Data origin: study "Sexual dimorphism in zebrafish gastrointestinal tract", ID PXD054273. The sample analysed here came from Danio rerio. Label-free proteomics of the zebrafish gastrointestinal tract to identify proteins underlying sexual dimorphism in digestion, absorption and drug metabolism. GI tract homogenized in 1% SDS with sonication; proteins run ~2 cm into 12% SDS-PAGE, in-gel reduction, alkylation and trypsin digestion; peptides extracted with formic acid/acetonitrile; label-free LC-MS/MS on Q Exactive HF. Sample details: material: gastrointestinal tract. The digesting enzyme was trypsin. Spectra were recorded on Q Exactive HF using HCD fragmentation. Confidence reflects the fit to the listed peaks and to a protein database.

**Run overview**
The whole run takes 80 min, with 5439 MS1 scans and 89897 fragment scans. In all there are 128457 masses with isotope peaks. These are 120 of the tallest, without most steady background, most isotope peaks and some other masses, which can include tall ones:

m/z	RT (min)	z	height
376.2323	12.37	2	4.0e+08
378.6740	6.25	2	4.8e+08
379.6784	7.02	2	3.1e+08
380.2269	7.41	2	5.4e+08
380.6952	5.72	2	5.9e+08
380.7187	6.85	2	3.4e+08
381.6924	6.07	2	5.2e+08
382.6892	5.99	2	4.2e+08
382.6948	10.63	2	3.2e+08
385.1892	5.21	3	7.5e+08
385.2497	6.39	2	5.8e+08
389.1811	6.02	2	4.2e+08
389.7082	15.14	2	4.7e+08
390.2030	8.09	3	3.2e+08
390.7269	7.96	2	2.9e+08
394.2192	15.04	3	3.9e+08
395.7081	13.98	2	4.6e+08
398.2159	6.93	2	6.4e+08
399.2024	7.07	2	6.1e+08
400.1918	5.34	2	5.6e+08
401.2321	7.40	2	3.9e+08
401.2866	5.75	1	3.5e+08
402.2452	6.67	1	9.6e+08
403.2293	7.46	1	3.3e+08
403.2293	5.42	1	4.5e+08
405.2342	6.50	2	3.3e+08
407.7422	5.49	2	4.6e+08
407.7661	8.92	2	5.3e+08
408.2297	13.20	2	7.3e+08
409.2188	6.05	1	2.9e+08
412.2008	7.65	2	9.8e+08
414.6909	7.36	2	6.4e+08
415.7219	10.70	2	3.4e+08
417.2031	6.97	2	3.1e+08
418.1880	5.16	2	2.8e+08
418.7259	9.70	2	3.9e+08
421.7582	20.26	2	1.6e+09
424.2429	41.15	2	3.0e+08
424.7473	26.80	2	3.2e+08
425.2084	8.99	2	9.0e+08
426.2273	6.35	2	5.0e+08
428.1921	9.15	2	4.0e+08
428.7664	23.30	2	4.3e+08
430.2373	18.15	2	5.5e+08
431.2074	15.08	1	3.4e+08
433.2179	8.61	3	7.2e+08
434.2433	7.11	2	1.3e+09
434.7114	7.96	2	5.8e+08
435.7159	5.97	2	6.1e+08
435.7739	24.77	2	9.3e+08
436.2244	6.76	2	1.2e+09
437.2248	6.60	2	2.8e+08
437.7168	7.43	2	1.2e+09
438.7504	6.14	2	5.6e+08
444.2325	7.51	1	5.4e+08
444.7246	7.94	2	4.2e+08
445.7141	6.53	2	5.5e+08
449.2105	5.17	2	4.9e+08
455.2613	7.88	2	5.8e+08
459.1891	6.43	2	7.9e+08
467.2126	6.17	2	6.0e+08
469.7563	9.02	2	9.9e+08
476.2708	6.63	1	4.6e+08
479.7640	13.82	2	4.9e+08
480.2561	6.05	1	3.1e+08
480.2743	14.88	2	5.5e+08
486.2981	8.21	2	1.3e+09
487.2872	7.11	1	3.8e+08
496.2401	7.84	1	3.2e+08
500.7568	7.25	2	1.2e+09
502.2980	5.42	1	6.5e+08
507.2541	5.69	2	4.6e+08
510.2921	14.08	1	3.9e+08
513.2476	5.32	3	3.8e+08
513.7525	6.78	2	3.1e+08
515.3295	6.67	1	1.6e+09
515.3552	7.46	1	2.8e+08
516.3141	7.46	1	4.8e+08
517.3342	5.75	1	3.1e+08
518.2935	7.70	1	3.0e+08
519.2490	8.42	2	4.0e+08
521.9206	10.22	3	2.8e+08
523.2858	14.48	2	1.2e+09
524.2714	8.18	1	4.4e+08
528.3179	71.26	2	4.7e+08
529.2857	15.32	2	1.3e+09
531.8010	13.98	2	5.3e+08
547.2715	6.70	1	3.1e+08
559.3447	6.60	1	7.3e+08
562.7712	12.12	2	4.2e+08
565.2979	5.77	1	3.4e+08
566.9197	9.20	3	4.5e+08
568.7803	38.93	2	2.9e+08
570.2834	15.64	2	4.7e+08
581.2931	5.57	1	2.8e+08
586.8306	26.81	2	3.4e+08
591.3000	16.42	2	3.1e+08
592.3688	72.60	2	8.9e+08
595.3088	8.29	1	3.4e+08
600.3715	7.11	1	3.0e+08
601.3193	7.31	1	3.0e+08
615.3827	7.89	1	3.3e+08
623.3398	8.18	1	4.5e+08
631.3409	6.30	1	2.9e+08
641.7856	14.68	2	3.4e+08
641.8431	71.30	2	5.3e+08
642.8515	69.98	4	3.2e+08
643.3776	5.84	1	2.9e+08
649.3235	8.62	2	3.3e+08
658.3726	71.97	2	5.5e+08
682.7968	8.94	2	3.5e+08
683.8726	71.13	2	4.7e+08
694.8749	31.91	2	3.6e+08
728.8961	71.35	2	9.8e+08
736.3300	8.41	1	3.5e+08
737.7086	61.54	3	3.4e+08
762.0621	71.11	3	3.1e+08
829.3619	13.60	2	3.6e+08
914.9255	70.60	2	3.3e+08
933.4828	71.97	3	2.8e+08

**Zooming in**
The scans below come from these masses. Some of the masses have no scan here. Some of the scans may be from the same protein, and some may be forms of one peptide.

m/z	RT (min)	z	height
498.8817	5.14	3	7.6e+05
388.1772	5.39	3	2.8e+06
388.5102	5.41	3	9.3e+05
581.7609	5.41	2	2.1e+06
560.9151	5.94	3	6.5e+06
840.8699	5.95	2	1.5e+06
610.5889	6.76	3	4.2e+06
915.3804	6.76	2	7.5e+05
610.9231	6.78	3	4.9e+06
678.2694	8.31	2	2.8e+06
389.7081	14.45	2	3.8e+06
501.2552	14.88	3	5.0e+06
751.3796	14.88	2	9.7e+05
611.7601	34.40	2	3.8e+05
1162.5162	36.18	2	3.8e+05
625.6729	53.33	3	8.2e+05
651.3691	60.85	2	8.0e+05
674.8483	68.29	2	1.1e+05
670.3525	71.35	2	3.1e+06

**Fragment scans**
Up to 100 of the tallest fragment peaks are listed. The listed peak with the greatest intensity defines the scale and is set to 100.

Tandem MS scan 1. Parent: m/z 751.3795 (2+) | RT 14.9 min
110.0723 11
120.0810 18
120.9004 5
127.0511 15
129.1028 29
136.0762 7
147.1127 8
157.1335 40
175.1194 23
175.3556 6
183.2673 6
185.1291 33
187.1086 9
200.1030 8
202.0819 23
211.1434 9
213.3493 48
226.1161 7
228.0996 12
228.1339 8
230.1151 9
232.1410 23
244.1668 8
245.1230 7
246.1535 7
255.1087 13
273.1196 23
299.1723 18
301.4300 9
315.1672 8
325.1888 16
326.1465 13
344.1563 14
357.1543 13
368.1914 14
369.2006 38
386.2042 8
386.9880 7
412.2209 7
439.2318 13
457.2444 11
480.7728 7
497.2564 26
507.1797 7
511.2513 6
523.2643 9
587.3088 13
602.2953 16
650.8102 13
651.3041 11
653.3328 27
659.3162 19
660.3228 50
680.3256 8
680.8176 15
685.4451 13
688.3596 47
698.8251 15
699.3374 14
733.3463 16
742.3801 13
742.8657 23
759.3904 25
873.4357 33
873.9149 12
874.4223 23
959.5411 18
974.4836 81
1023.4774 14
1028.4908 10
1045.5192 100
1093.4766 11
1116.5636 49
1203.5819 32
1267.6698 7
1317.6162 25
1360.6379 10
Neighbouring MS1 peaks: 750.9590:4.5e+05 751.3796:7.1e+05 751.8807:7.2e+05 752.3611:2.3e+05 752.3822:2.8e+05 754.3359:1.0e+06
Peak labels:
H immonium 110.0723
Y immonium 136.0762
a2 157.1335
y1 175.1194
b2 185.1291
internal-NS 202.0819
internal-LN 228.1339
internal-SAA 230.1151
y2 232.1410
internal-NSA-H2O 255.1087
internal-NSA 273.1196
b3 299.1723
internal-LNS 315.1672
internal-NSAA 344.1563
b4-H2O 368.1914
y3 369.2006
b4 386.2042
b5-H2O 439.2318
b5 457.2444
y4 497.2564
b6-NH3 511.2513
y9++ 523.2643
y11++ 602.2953
y12-NH3++ 650.8102
y12++ 659.3162
y5 660.3228
parent-H2O++ 742.3801
parent-NH3++ 742.8657
y6 759.3904
y7 873.4357
y8 974.4836
y9-NH3 1028.4908
y9 1045.5192
y10 1116.5636
y11 1203.5819
Top candidate: ALNSAATNVYQHGR
Match probability: 0.99
Protein: Transmembrane protein 245 isoform X1 (tmem245, A0A8M1PSG2)

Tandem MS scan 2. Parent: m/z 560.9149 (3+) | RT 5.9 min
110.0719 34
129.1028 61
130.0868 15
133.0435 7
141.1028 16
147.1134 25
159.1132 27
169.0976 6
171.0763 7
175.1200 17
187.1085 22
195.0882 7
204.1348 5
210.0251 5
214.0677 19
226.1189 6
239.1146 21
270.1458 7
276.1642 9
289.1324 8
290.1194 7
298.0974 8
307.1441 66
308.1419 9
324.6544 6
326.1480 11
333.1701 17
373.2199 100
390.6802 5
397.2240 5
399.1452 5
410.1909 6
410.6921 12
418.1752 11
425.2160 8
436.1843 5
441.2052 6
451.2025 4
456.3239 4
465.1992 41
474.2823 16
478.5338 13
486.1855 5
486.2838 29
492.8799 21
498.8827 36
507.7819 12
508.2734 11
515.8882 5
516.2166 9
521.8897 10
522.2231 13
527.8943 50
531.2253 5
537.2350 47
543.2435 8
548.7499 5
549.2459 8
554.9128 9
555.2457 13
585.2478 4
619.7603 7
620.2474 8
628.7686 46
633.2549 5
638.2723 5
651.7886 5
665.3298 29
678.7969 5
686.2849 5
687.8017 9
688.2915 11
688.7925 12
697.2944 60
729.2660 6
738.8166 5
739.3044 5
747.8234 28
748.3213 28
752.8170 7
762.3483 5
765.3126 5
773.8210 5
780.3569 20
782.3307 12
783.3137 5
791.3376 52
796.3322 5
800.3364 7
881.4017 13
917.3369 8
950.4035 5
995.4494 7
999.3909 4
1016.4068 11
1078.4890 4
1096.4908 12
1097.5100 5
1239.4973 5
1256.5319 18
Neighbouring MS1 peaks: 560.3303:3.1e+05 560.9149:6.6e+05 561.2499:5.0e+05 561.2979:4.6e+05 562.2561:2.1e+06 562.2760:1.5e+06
Peak labels:
H immonium 110.0719
y1-H2O 129.1028
y1-NH3 130.0868
C(cam) immonium 133.0435
y1 147.1134
a2 159.1132
b2-H2O 169.0976
b2 187.1085
internal-TH 239.1146
b3-H2O 270.1458
y2-H2O 289.1324
y2-NH3 290.1194
internal-HC[Carbamidomethyl] 298.0974
y2 307.1441
y5-NH3++ 324.6544
internal-STH 326.1480
y5++ 333.1701
y6++ 390.6802
internal-THC[Carbamidomethyl] 399.1452
y3-H2O 418.1752
b4 425.2160
y3 436.1843
y7++ 441.2052
b8++ 451.2025
y11+++ 465.1992
y12+++ 498.8827
y13+++ 527.8943
y4 537.2350
y9++ 548.7499
parent-H2O+++ 554.9128
parent-NH3+++ 555.2457
b5 585.2478
y10-H2O++ 619.7603
y10-NH3++ 620.2474
y10++ 628.7686
y5 665.3298
b12-H2O++ 678.7969
b6 686.2849
b12++ 687.8017
y11-H2O++ 688.2915
y11-NH3++ 688.7925
y11++ 697.2944
y12-H2O++ 738.8166
y12-NH3++ 739.3044
y12++ 747.8234
y12++ iso1 748.3213
y6-H2O 762.3483
y6 780.3569
b7-H2O 782.3307
b7-NH3 783.3137
y13++ 791.3376
b7 800.3364
y7 881.4017
y8 995.4494
b9-NH3 999.3909
b9 1016.4068
y9-H2O 1078.4890
y9 1096.4908
y10-NH3 1239.4973
y10 1256.5319
Top candidate: VSTHC[Carbamidomethyl]TNTDKTEC[Carbamidomethyl]K
Match probability: 0.99
Protein: Tumor necrosis factor receptor superfamily member 6 (fas, A0ACD6B665)

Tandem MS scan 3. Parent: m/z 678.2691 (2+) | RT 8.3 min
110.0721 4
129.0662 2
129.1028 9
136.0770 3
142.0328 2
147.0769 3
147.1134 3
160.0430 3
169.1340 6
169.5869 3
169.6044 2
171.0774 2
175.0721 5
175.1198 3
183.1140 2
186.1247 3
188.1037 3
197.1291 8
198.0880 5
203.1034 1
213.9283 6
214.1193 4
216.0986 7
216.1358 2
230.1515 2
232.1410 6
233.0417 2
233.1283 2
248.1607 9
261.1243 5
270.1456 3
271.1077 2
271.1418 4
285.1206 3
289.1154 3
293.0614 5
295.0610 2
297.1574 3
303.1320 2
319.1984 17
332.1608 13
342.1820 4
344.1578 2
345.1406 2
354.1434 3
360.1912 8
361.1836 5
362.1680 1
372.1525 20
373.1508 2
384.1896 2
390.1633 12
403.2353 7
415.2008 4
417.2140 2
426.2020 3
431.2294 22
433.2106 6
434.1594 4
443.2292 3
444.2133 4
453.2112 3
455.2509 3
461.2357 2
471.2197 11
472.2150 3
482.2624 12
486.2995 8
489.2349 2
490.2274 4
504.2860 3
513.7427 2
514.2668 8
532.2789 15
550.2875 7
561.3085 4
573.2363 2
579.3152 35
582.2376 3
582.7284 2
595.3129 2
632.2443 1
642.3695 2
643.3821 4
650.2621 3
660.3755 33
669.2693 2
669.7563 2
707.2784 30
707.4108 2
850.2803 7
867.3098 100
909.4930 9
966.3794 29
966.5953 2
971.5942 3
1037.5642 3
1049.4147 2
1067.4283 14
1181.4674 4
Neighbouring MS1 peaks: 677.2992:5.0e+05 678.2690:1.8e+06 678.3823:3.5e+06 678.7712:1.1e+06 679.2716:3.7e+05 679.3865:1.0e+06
Peak labels:
a2 147.0769
b2 175.0721
y1 175.1198
internal-NT-CO 188.1037
internal-NT-H2O 198.0880
internal-NT 216.0986
y2 232.1410
b3-H2O 271.1077
internal-SNT-H2O 285.1206
b3 289.1154
internal-SNT 303.1320
y3-NH3 344.1578
y6-H2O++ 345.1406
y6++ 354.1434
y3 361.1836
a4 362.1680
b4-H2O 372.1525
b4 390.1633
y7++ 434.1594
a5 461.2357
b5-H2O 471.2197
y4-H2O 472.2150
b5 489.2349
y4 490.2274
y10-H2O++ 582.2376
y10-NH3++ 582.7284
y5 650.2621
parent-H2O++ 669.2693
parent-NH3++ 669.7563
y6 707.2784
y7-NH3 850.2803
y7 867.3098
y8 966.3794
y9-H2O 1049.4147
y9 1067.4283
y10 1181.4674
Top candidate: SSNTVC[Carbamidomethyl]GC[Carbamidomethyl]EEGR
Match probability: 0.99
Protein: Tumor necrosis factor receptor superfamily member 6 (fas, A0ACD6B665)

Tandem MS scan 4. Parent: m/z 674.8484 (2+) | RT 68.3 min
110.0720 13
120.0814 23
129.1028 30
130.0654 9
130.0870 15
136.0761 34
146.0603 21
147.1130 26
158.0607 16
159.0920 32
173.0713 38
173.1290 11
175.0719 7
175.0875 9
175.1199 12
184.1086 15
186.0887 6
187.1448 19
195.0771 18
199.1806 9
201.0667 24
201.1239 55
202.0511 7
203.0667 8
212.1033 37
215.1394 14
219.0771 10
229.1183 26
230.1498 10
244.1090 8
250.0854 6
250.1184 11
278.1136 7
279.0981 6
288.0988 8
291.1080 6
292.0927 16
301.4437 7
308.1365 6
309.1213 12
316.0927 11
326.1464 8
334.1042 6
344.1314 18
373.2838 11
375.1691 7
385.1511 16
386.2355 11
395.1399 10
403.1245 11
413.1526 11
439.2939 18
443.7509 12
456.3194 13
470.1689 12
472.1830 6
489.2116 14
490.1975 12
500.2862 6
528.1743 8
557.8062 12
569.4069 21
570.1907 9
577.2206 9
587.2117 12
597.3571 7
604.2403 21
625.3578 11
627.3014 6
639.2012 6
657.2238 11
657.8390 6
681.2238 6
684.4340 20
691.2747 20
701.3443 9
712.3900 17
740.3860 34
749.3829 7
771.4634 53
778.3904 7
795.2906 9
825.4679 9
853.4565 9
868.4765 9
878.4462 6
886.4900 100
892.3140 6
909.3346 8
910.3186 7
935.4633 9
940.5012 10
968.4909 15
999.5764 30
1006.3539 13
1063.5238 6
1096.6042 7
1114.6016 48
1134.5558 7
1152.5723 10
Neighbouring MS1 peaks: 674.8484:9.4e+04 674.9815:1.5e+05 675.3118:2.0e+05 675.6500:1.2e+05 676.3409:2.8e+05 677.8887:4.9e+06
Peak labels:
y1-H2O 129.1028
y1-NH3 130.0870
y1 147.1130
W immonium 159.0920
a2 187.1448
b2 215.1394
y6 749.3829
y7 935.4633
b8-H2O 968.4909
y8 1063.5238
y9 1134.5558
Top candidate: TLAQWWTVSEK
Match probability: 0.75
Protein: Transmembrane protein 245 isoform X1 (tmem245, A0A8M1PSG2), if the peptide is right

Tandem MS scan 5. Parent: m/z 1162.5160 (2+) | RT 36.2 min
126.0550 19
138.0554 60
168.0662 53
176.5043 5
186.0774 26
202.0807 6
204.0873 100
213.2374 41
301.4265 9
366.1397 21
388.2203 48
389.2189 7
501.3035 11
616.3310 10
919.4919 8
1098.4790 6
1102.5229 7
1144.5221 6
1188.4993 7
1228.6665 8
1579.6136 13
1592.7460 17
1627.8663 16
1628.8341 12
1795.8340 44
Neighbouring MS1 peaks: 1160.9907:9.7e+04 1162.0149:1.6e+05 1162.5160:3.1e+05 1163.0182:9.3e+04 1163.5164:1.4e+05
Peak labels:
HexNAc fragment oxonium 138.0554
HexNAc-2H2O oxonium 168.0662
HexNAc-H2O oxonium 186.0774
b2 202.0807
HexNAc oxonium 204.0873
HexHexNAc oxonium 366.1397
y4 388.2203
y5 501.3035
y6 616.3310
y9 919.4919
Y0 1592.7460
Y1 1795.8340
Top candidate: NSAAN[Glycan:HexNAc2Hex2]DTGFVDIPSGK isolated at M+1
Match probability: 0.90
Protein: Cathepsin La isoform X1 (ctsla, A0A8M2BCJ2)

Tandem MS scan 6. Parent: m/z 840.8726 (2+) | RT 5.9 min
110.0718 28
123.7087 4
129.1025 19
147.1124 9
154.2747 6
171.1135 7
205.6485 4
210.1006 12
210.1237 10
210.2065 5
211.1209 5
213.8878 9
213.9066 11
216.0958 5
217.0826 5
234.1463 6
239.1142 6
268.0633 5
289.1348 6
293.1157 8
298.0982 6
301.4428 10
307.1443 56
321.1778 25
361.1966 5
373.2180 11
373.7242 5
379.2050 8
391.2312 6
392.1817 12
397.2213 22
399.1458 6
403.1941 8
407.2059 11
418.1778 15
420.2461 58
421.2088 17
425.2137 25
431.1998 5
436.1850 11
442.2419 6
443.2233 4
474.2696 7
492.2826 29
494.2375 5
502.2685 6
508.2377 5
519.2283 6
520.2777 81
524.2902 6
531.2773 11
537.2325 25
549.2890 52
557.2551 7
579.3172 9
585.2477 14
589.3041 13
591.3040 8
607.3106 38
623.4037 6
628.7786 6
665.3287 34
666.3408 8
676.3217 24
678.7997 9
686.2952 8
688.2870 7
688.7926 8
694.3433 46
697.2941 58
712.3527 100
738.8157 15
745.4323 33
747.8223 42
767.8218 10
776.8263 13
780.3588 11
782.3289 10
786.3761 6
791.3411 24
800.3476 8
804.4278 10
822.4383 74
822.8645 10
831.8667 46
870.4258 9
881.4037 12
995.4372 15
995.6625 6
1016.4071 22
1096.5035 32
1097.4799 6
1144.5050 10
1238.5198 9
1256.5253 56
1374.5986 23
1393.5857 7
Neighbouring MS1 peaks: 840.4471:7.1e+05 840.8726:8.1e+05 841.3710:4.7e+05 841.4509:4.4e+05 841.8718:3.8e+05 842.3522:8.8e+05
The same neutral mass as scan 2, in a different charge state and at about the same time. Recurring here: that scan's y6, y7, y8, y9, y10, y11++, y12++ and y13++.
Peak labels:
H immonium 110.0718
y1-H2O 129.1025
y1 147.1124
internal-TH-CO 211.1209
internal-TN 216.0958
internal-TD 217.0826
internal-TH 239.1142
y2-H2O 289.1348
internal-HC[Carbamidomethyl] 298.0982
y2 307.1443
a4 397.2213
internal-THC[Carbamidomethyl] 399.1458
b4-H2O 407.2059
y3-H2O 418.1778
b4 425.2137
y3 436.1850
y4-H2O 519.2283
y4 537.2325
b5 585.2477
y5 665.3287
b12-H2O++ 678.7997
b6 686.2952
y11-H2O++ 688.2870
y11-NH3++ 688.7926
y11++ 697.2941
y12-H2O++ 738.8157
y12++ 747.8223
b13++ 767.8218
y6 780.3588
b7-H2O 782.3289
y13++ 791.3411
b7 800.3476
parent-H2O++ 831.8667
y7 881.4037
y8 995.4372
b9 1016.4071
y9 1096.5035
b10 1144.5050
y10-H2O 1238.5198
y10 1256.5253
b12 1374.5986
y11 1393.5857
Top candidate: VSTHC[Carbamidomethyl]TNTDKTEC[Carbamidomethyl]K
Match probability: 0.99
Protein: Tumor necrosis factor receptor superfamily member 6 (fas, A0ACD6B665)

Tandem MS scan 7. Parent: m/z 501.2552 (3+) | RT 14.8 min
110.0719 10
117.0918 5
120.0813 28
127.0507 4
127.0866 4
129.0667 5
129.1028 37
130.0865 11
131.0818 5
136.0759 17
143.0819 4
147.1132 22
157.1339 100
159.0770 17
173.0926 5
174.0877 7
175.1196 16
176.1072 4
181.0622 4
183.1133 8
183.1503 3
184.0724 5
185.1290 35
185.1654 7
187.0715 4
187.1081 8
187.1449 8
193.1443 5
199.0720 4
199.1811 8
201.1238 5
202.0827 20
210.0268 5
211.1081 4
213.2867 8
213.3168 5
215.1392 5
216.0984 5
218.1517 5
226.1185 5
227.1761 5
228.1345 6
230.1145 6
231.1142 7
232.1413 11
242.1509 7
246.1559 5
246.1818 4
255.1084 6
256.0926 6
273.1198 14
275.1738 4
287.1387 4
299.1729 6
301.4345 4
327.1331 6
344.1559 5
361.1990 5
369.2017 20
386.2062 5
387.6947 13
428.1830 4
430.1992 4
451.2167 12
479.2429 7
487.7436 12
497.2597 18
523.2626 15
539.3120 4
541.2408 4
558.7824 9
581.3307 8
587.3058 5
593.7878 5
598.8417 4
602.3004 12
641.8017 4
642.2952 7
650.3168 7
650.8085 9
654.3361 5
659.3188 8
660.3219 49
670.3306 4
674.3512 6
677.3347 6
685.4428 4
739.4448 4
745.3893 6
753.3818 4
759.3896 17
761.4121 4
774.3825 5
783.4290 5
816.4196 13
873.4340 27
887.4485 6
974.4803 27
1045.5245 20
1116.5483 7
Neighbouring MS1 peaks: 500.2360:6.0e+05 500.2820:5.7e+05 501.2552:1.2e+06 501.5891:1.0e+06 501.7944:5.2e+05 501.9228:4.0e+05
Same neutral mass as scan 1, in a different charge state and at about the same time. Shared peaks include that scan's y6, y7, y8, y9, y9++, y10, y11++ and y12++.
Peak labels:
H immonium 110.0719
internal-SA-CO 131.0818
Y immonium 136.0759
internal-AA 143.0819
a2 157.1339
internal-SA 159.0770
internal-AT 173.0926
internal-NS-CO 174.0877
y1 175.1196
internal-NS-H2O 184.0724
b2 185.1290
internal-NS 202.0827
internal-TN 216.0984
internal-LN 228.1345
internal-SAA 230.1145
y2 232.1413
internal-NSA-H2O 255.1084
internal-NSA 273.1198
b3 299.1729
internal-NSAA 344.1559
y3 369.2017
b4 386.2062
y8++ 487.7436
y4 497.2597
y9++ 523.2626
y10++ 558.7824
y11-NH3++ 593.7878
y11++ 602.3004
y12-H2O++ 650.3168
y12-NH3++ 650.8085
y12++ 659.3188
y5 660.3219
y6 759.3896
y7 873.4340
y8 974.4803
y9 1045.5245
y10 1116.5483
Top candidate: ALNSAATNVYQHGR
Match probability: 0.99
Protein: Transmembrane protein 245 isoform X1 (tmem245, A0A8M1PSG2)

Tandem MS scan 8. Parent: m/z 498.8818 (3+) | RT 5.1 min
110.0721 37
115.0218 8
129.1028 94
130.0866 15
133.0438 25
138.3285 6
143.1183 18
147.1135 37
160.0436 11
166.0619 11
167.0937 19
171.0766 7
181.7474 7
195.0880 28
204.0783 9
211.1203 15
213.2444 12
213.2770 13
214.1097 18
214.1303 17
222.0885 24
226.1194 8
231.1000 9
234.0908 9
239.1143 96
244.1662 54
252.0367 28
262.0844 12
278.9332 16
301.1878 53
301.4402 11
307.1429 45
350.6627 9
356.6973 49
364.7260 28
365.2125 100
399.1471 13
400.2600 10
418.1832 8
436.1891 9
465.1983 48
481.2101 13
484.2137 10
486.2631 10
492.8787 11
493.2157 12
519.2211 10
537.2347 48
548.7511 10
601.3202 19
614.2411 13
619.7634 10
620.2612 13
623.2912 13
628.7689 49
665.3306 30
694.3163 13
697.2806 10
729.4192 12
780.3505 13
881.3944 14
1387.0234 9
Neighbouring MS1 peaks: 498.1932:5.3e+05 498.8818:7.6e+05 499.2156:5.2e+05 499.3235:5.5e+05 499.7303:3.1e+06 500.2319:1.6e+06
Compared with scan 2, the neutral mass is about 186.10 Da lighter. The peaks in common include that scan's y3, y4, y5, y6, y7, y9++, y10++ and y11+++. Shifted by that mass: that scan's b4 to 239.1143 (b2 here), b5 to 399.1471 (b3 here), b7 to 614.2411 (b5 here).
Peak labels:
H immonium 110.0721
y1-H2O 129.1028
y1-NH3 130.0866
C(cam) immonium 133.0438
y1 147.1135
a2 211.1203
b2 239.1143
y2 307.1429
b3 399.1471
y3-H2O 418.1832
y3 436.1891
y11+++ 465.1983
parent-H2O+++ 492.8787
parent-NH3+++ 493.2157
y4-H2O 519.2211
y4 537.2347
y9++ 548.7511
b5 614.2411
y10-H2O++ 619.7634
y10-NH3++ 620.2612
y10++ 628.7689
y5 665.3306
b6-H2O 697.2806
y6 780.3505
y7 881.3944
Top candidate: THC[Carbamidomethyl]TNTDKTEC[Carbamidomethyl]K
Match probability: 0.99
Protein: Tumor necrosis factor receptor superfamily member 6 (fas, A0ACD6B665)

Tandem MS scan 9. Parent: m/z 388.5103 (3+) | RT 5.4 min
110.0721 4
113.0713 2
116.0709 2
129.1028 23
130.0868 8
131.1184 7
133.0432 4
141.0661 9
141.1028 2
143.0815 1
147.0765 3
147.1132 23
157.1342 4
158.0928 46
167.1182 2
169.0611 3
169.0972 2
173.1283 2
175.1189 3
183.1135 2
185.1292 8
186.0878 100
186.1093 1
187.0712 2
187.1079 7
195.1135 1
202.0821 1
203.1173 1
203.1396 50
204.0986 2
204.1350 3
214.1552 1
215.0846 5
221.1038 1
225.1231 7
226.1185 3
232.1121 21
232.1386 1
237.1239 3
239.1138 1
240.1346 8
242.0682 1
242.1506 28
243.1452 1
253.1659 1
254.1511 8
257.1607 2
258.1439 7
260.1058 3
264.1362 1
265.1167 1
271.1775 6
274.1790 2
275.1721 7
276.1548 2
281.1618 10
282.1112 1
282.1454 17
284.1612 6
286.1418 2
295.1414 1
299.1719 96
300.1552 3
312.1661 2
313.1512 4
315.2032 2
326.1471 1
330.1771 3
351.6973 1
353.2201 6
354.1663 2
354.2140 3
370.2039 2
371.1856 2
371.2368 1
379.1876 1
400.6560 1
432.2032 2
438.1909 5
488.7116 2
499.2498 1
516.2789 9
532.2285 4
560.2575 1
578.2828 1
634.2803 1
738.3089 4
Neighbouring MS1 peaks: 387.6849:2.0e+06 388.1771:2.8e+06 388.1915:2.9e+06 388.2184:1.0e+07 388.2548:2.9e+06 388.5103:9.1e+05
Peak labels:
H immonium 110.0721
y1-H2O 129.1028
y1-NH3 130.0868
C(cam) immonium 133.0432
y1 147.1132
b2-H2O 169.0972
b2 187.1079
y7++ 438.1909
y8++ 488.7116
y9++ 532.2285
y5 578.2828
y6 738.3089
Top candidate: VSTHC[Carbamidomethyl]TNTDK isolated at M+1
Match probability: 0.85
Protein: Tumor necrosis factor receptor superfamily member 6 (fas, A0ACD6B665)

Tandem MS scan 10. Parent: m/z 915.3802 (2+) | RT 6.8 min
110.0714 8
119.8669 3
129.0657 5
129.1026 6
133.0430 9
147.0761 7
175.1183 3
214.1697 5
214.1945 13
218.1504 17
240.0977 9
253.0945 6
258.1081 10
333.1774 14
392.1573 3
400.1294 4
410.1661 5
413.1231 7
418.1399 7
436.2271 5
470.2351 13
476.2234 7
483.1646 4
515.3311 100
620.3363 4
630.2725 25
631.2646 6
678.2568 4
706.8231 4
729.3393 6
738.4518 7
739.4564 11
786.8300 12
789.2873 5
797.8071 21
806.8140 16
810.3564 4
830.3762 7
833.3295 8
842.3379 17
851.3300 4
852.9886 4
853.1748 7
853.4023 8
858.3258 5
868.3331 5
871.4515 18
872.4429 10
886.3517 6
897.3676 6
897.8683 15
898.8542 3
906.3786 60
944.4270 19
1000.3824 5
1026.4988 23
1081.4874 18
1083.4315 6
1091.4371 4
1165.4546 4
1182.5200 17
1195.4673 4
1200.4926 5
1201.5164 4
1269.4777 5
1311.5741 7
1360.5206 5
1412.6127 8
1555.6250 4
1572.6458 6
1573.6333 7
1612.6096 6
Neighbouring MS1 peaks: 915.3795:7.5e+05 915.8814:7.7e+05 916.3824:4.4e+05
Peak labels:
H immonium 110.0714
y1-H2O 129.1026
C(cam) immonium 133.0430
y2 218.1504
b2-H2O 240.0977
internal-HD 253.0945
b2 258.1081
y3 333.1774
b3-H2O 400.1294
internal-C[Carbamidomethyl]HD 413.1231
b3 418.1399
y4 470.2351
y5 630.2725
y12++ 706.8231
y6 729.3393
y13++ 786.8300
b13-H2O++ 797.8071
b13++ 806.8140
y7 830.3762
b14-H2O++ 833.3295
b14++ 842.3379
b7-H2O 868.3331
b7 886.3517
parent-H2O++ 906.3786
y8 944.4270
b8 1000.3824
y9 1081.4874
b9-H2O 1083.4315
y10 1182.5200
b10 1200.4926
y11 1311.5741
b11 1360.5206
y12 1412.6127
y13-NH3 1555.6250
y13 1572.6458
b13 1612.6096
Top candidate: EQC[Carbamidomethyl]TETHNTVC[Carbamidomethyl]HDAK
Match probability: 0.99
Protein: Tumor necrosis factor receptor superfamily member 6 (fas, A0ACD6B665)

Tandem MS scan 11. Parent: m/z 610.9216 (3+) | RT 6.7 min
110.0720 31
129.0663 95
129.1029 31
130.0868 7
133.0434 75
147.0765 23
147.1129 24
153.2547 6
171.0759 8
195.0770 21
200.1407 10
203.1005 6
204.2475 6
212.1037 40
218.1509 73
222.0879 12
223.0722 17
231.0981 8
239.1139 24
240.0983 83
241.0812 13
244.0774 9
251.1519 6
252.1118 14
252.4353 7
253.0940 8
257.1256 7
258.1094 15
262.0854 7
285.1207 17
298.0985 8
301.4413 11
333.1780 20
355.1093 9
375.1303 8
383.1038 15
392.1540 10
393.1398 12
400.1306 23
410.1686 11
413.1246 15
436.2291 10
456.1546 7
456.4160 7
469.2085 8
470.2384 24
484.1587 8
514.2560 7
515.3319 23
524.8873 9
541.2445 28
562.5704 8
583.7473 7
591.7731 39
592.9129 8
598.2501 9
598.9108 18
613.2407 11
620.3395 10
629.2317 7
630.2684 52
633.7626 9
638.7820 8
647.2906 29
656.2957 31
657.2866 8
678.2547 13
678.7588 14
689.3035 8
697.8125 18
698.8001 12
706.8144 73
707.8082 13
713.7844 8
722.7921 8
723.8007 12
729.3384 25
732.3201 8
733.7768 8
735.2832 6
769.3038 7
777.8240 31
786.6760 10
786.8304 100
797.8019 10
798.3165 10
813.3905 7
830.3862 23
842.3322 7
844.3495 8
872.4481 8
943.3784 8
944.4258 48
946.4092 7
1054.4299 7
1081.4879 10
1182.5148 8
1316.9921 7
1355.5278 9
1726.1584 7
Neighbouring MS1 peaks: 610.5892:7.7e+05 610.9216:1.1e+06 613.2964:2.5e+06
Peak labels:
H immonium 110.0720
y1-H2O 129.1029
y1-NH3 130.0868
C(cam) immonium 133.0434
y1 147.1129
y2-H2O 200.1407
y2 218.1509
internal-TE 231.0981
internal-TH 239.1139
b2-H2O 240.0983
b2-NH3 241.0812
internal-C[Carbamidomethyl]T-H2O 244.0774
internal-HN 252.1118
internal-HD 253.0940
b2 258.1094
internal-C[Carbamidomethyl]T 262.0854
internal-C[Carbamidomethyl]H 298.0985
y3 333.1780
b3-H2O 400.1306
internal-C[Carbamidomethyl]HD 413.1246
internal-TETH 469.2085
y4 470.2384
internal-C[Carbamidomethyl]HDA 484.1587
y13+++ 524.8873
y9++ 541.2445
y10++ 591.7731
y5-NH3 613.2407
y5 630.2684
y11-H2O++ 647.2906
y11++ 656.2957
y12-H2O++ 697.8125
y12++ 706.8144
y6 729.3384
y13-H2O++ 777.8240
y13++ 786.8304
b13-H2O++ 797.8019
y7 830.3862
b14++ 842.3322
y8 944.4258
y9 1081.4879
Top candidate: EQC[Carbamidomethyl]TETHNTVC[Carbamidomethyl]HDAK isolated at M+1
Match probability: 0.99
Protein: Tumor necrosis factor receptor superfamily member 6 (fas, A0ACD6B665)

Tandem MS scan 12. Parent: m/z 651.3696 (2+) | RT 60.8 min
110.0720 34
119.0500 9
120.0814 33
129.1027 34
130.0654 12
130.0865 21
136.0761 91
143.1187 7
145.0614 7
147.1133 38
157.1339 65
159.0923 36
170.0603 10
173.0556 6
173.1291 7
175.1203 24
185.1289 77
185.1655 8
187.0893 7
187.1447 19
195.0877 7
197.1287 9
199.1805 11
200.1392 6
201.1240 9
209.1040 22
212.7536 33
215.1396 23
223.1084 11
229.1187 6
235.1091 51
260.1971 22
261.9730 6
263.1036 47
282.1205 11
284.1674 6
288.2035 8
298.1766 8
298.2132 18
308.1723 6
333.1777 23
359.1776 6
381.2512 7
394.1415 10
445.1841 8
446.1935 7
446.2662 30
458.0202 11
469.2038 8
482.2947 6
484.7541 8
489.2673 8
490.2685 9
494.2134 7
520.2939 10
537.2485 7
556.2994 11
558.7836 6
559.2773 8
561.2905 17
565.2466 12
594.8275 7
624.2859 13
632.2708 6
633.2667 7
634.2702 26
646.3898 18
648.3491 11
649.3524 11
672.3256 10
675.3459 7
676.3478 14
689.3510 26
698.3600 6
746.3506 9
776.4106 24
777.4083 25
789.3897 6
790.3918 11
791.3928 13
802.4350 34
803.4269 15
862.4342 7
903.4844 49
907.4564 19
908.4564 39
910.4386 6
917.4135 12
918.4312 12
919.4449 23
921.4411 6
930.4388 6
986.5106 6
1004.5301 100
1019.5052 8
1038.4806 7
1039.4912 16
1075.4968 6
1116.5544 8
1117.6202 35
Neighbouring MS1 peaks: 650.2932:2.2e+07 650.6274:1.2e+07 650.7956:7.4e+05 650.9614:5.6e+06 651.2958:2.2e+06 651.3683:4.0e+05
Peak labels:
y1-H2O 129.1027
y1-NH3 130.0865
y1 147.1133
a2 157.1339
b2 185.1289
b3 298.2132
y3 333.1777
b4-H2O 381.2512
y4 446.2662
b5-H2O 482.2947
y5 561.2905
y6-NH3 672.3256
y6 689.3510
y7 802.4350
y8 903.4844
y9-H2O 986.5106
y9 1004.5301
y10 1117.6202
Top candidate: ALITTLQDIGEK
Match probability: 0.99
Protein: Tumor necrosis factor receptor superfamily member 6 (fas, A0ACD6B665)
Another precursor seems to contribute: DFMMQQTMLR/2 at m/z 650.80, with y1 175.1203, b2 263.1036, y2 288.2035, y4 520.2939, y5 648.3491, y6 776.4106, y7 907.4564

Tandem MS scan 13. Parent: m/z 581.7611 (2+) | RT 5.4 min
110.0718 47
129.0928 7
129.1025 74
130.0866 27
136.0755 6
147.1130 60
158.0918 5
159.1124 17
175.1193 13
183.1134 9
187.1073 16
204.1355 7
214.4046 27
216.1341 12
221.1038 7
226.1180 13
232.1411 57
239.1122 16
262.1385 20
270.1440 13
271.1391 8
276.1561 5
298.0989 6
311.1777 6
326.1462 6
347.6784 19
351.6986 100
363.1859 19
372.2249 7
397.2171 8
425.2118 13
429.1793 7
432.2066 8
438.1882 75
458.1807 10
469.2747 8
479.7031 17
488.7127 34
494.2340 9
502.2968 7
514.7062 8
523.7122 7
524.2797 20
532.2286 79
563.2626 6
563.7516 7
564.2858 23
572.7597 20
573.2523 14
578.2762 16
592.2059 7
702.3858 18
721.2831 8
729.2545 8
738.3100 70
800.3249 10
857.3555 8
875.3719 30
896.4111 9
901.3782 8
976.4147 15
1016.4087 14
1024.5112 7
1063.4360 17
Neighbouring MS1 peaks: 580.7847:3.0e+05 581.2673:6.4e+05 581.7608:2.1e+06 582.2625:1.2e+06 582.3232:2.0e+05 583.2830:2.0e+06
Relative to scan 2, the neutral mass is about 518.22 Da lighter. The peaks in common include that scan's b2, b4, b7, b9 and y1. Moved by the same mass, divided by the ion's charge: that scan's y6 to 262.1385 (y2 here), y7 to 363.1859 (y3 here), y9 to 578.2762 (y5 here), y10 to 738.3100 (y6 here), y11++ to 438.1882 (y7++ here).
Peak labels:
H immonium 110.0718
y1-H2O 129.1025
y1-NH3 130.0866
y1 147.1130
a2 159.1124
b2 187.1073
internal-TH-H2O 221.1038
internal-TH 239.1122
y2 262.1385
b3-H2O 270.1440
internal-HC[Carbamidomethyl] 298.0989
internal-STH 326.1462
y3 363.1859
a4 397.2171
b4 425.2118
y7-H2O++ 429.1793
y7++ 438.1882
y8-H2O++ 479.7031
y8++ 488.7127
y9-NH3++ 523.7122
y9++ 532.2286
parent-H2O++ 572.7597
parent-NH3++ 573.2523
y5 578.2762
y6-NH3 721.2831
y6 738.3100
b7 800.3249
y7-H2O 857.3555
y7 875.3719
b8 901.3782
y8 976.4147
b9 1016.4087
y9 1063.4360
Top candidate: VSTHC[Carbamidomethyl]TNTDK
Match probability: 0.99
Protein: Tumor necrosis factor receptor superfamily member 6 (fas, A0ACD6B665)

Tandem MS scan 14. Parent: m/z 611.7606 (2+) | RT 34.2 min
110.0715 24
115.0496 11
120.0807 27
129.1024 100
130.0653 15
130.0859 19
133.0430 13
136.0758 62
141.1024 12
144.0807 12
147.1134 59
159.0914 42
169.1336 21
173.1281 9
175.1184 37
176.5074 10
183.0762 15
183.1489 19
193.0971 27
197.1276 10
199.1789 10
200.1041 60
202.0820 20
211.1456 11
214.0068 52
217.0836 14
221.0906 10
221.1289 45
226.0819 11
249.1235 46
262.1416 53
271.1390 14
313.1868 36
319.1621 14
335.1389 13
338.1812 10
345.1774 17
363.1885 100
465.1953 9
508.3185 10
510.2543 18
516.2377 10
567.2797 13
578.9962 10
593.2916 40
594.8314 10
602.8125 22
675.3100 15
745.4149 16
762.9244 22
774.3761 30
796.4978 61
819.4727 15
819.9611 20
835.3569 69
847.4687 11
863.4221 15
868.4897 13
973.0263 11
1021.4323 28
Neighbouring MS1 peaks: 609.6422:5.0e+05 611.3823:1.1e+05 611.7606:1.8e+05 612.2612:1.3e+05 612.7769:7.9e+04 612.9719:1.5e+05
Peak labels:
y1-H2O 129.1024
y1-NH3 130.0859
y1 147.1134
W immonium 159.0914
b2 202.0820
y2 262.1416
y3 319.1621
y7 835.3569
y8 1021.4323
Top candidate: NSWSENWGDK
Match probability: 0.98
Protein: Cathepsin La isoform X1 (ctsla, A0A8M2BCJ2)

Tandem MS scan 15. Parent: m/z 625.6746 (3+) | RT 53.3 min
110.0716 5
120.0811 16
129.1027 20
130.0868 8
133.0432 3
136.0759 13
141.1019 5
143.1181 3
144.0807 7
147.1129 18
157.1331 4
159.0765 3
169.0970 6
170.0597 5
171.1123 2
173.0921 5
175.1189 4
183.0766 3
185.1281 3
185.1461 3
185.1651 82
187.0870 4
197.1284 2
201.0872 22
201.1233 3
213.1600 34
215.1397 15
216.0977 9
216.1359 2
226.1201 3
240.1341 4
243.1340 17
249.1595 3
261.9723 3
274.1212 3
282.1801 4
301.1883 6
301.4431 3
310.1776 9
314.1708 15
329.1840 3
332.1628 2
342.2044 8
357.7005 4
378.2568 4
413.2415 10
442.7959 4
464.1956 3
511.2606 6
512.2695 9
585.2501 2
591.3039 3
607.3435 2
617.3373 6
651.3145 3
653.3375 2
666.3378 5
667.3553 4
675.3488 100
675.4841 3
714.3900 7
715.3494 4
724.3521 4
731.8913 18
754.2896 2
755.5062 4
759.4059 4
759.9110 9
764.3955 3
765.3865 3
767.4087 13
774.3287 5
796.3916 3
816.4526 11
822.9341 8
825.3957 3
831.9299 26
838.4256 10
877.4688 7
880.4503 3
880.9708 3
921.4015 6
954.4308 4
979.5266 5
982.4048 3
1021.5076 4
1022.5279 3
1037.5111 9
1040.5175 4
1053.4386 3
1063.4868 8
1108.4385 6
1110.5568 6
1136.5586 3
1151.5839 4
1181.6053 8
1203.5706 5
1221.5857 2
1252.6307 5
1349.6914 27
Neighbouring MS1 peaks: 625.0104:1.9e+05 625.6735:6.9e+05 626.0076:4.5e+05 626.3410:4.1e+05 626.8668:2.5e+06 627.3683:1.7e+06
Peak labels:
y1-H2O 129.1027
y1-NH3 130.0868
Y immonium 136.0759
internal-PA-CO 141.1019
y1 147.1129
internal-AL-CO 157.1331
internal-PA 169.0970
internal-EA-CO 173.0921
internal-EA-H2O 183.0766
internal-AL 185.1281
a2 185.1651
internal-EA 201.0872
b2 213.1600
internal-IE-CO 215.1397
internal-PAA 240.1341
internal-IE 243.1340
internal-AAM 274.1212
internal-ALP 282.1801
y2 310.1776
internal-IEA 314.1708
b3 342.2044
b4 413.2415
y4 512.2695
y10++ 591.3039
y12-H2O++ 666.3378
y12++ 675.3488
y6 724.3521
y13++ 731.8913
y14++ 767.4087
y15-H2O++ 822.9341
y15++ 831.9299
y7 880.4503
y8 979.5266
y9 1110.5568
y10 1181.6053
y11 1252.6307
y12 1349.6914
Top candidate: VIEALPAAMVRPDTTYK
Match probability: 0.75

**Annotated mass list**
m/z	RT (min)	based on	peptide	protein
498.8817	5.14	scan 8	THC[Carbamidomethyl]TNTDKTEC[Carbamidomethyl]K	fas
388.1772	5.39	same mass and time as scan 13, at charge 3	VSTHC[Carbamidomethyl]TNTDK	fas
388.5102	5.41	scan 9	VSTHC[Carbamidomethyl]TNTDK isolated at M+1	fas
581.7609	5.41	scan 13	VSTHC[Carbamidomethyl]TNTDK	fas
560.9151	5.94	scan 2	VSTHC[Carbamidomethyl]TNTDKTEC[Carbamidomethyl]K	fas
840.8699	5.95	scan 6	VSTHC[Carbamidomethyl]TNTDKTEC[Carbamidomethyl]K	fas
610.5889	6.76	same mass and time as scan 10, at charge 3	EQC[Carbamidomethyl]TETHNTVC[Carbamidomethyl]HDAK	fas
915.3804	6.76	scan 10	EQC[Carbamidomethyl]TETHNTVC[Carbamidomethyl]HDAK	fas
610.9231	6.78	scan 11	EQC[Carbamidomethyl]TETHNTVC[Carbamidomethyl]HDAK isolated at M+1	fas
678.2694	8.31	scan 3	SSNTVC[Carbamidomethyl]GC[Carbamidomethyl]EEGR	fas
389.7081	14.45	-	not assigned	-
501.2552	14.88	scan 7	ALNSAATNVYQHGR	tmem245
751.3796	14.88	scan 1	ALNSAATNVYQHGR	tmem245
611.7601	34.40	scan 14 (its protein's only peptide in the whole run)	NSWSENWGDK	ctsla (rests on one peptide)
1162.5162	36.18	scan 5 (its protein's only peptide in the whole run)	NSAAN[Glycan:HexNAc2Hex2]DTGFVDIPSGK isolated at M+1	ctsla (rests on one peptide)
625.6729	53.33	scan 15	VIEALPAAMVRPDTTYK (uncertain)	-
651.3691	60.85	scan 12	ALITTLQDIGEK	fas
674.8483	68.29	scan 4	TLAQWWTVSEK (uncertain)	tmem245, if the peptide is right
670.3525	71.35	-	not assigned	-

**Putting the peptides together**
- Scans 2, 3, 6, 8, 9, 10, 11, 12 and 13: 6 peptides of Tumor necrosis factor receptor superfamily member 6 (fas, A0ACD6B665). These scans cover residues 50-63, 101-112, 135-149 and 267-278 of its 294 residues.
- Scans 5 and 14: 2 peptides of Cathepsin La isoform X1 (ctsla, A0A8M2BCJ2). These scans cover residues 255-270 and 339-348 of its 372 residues.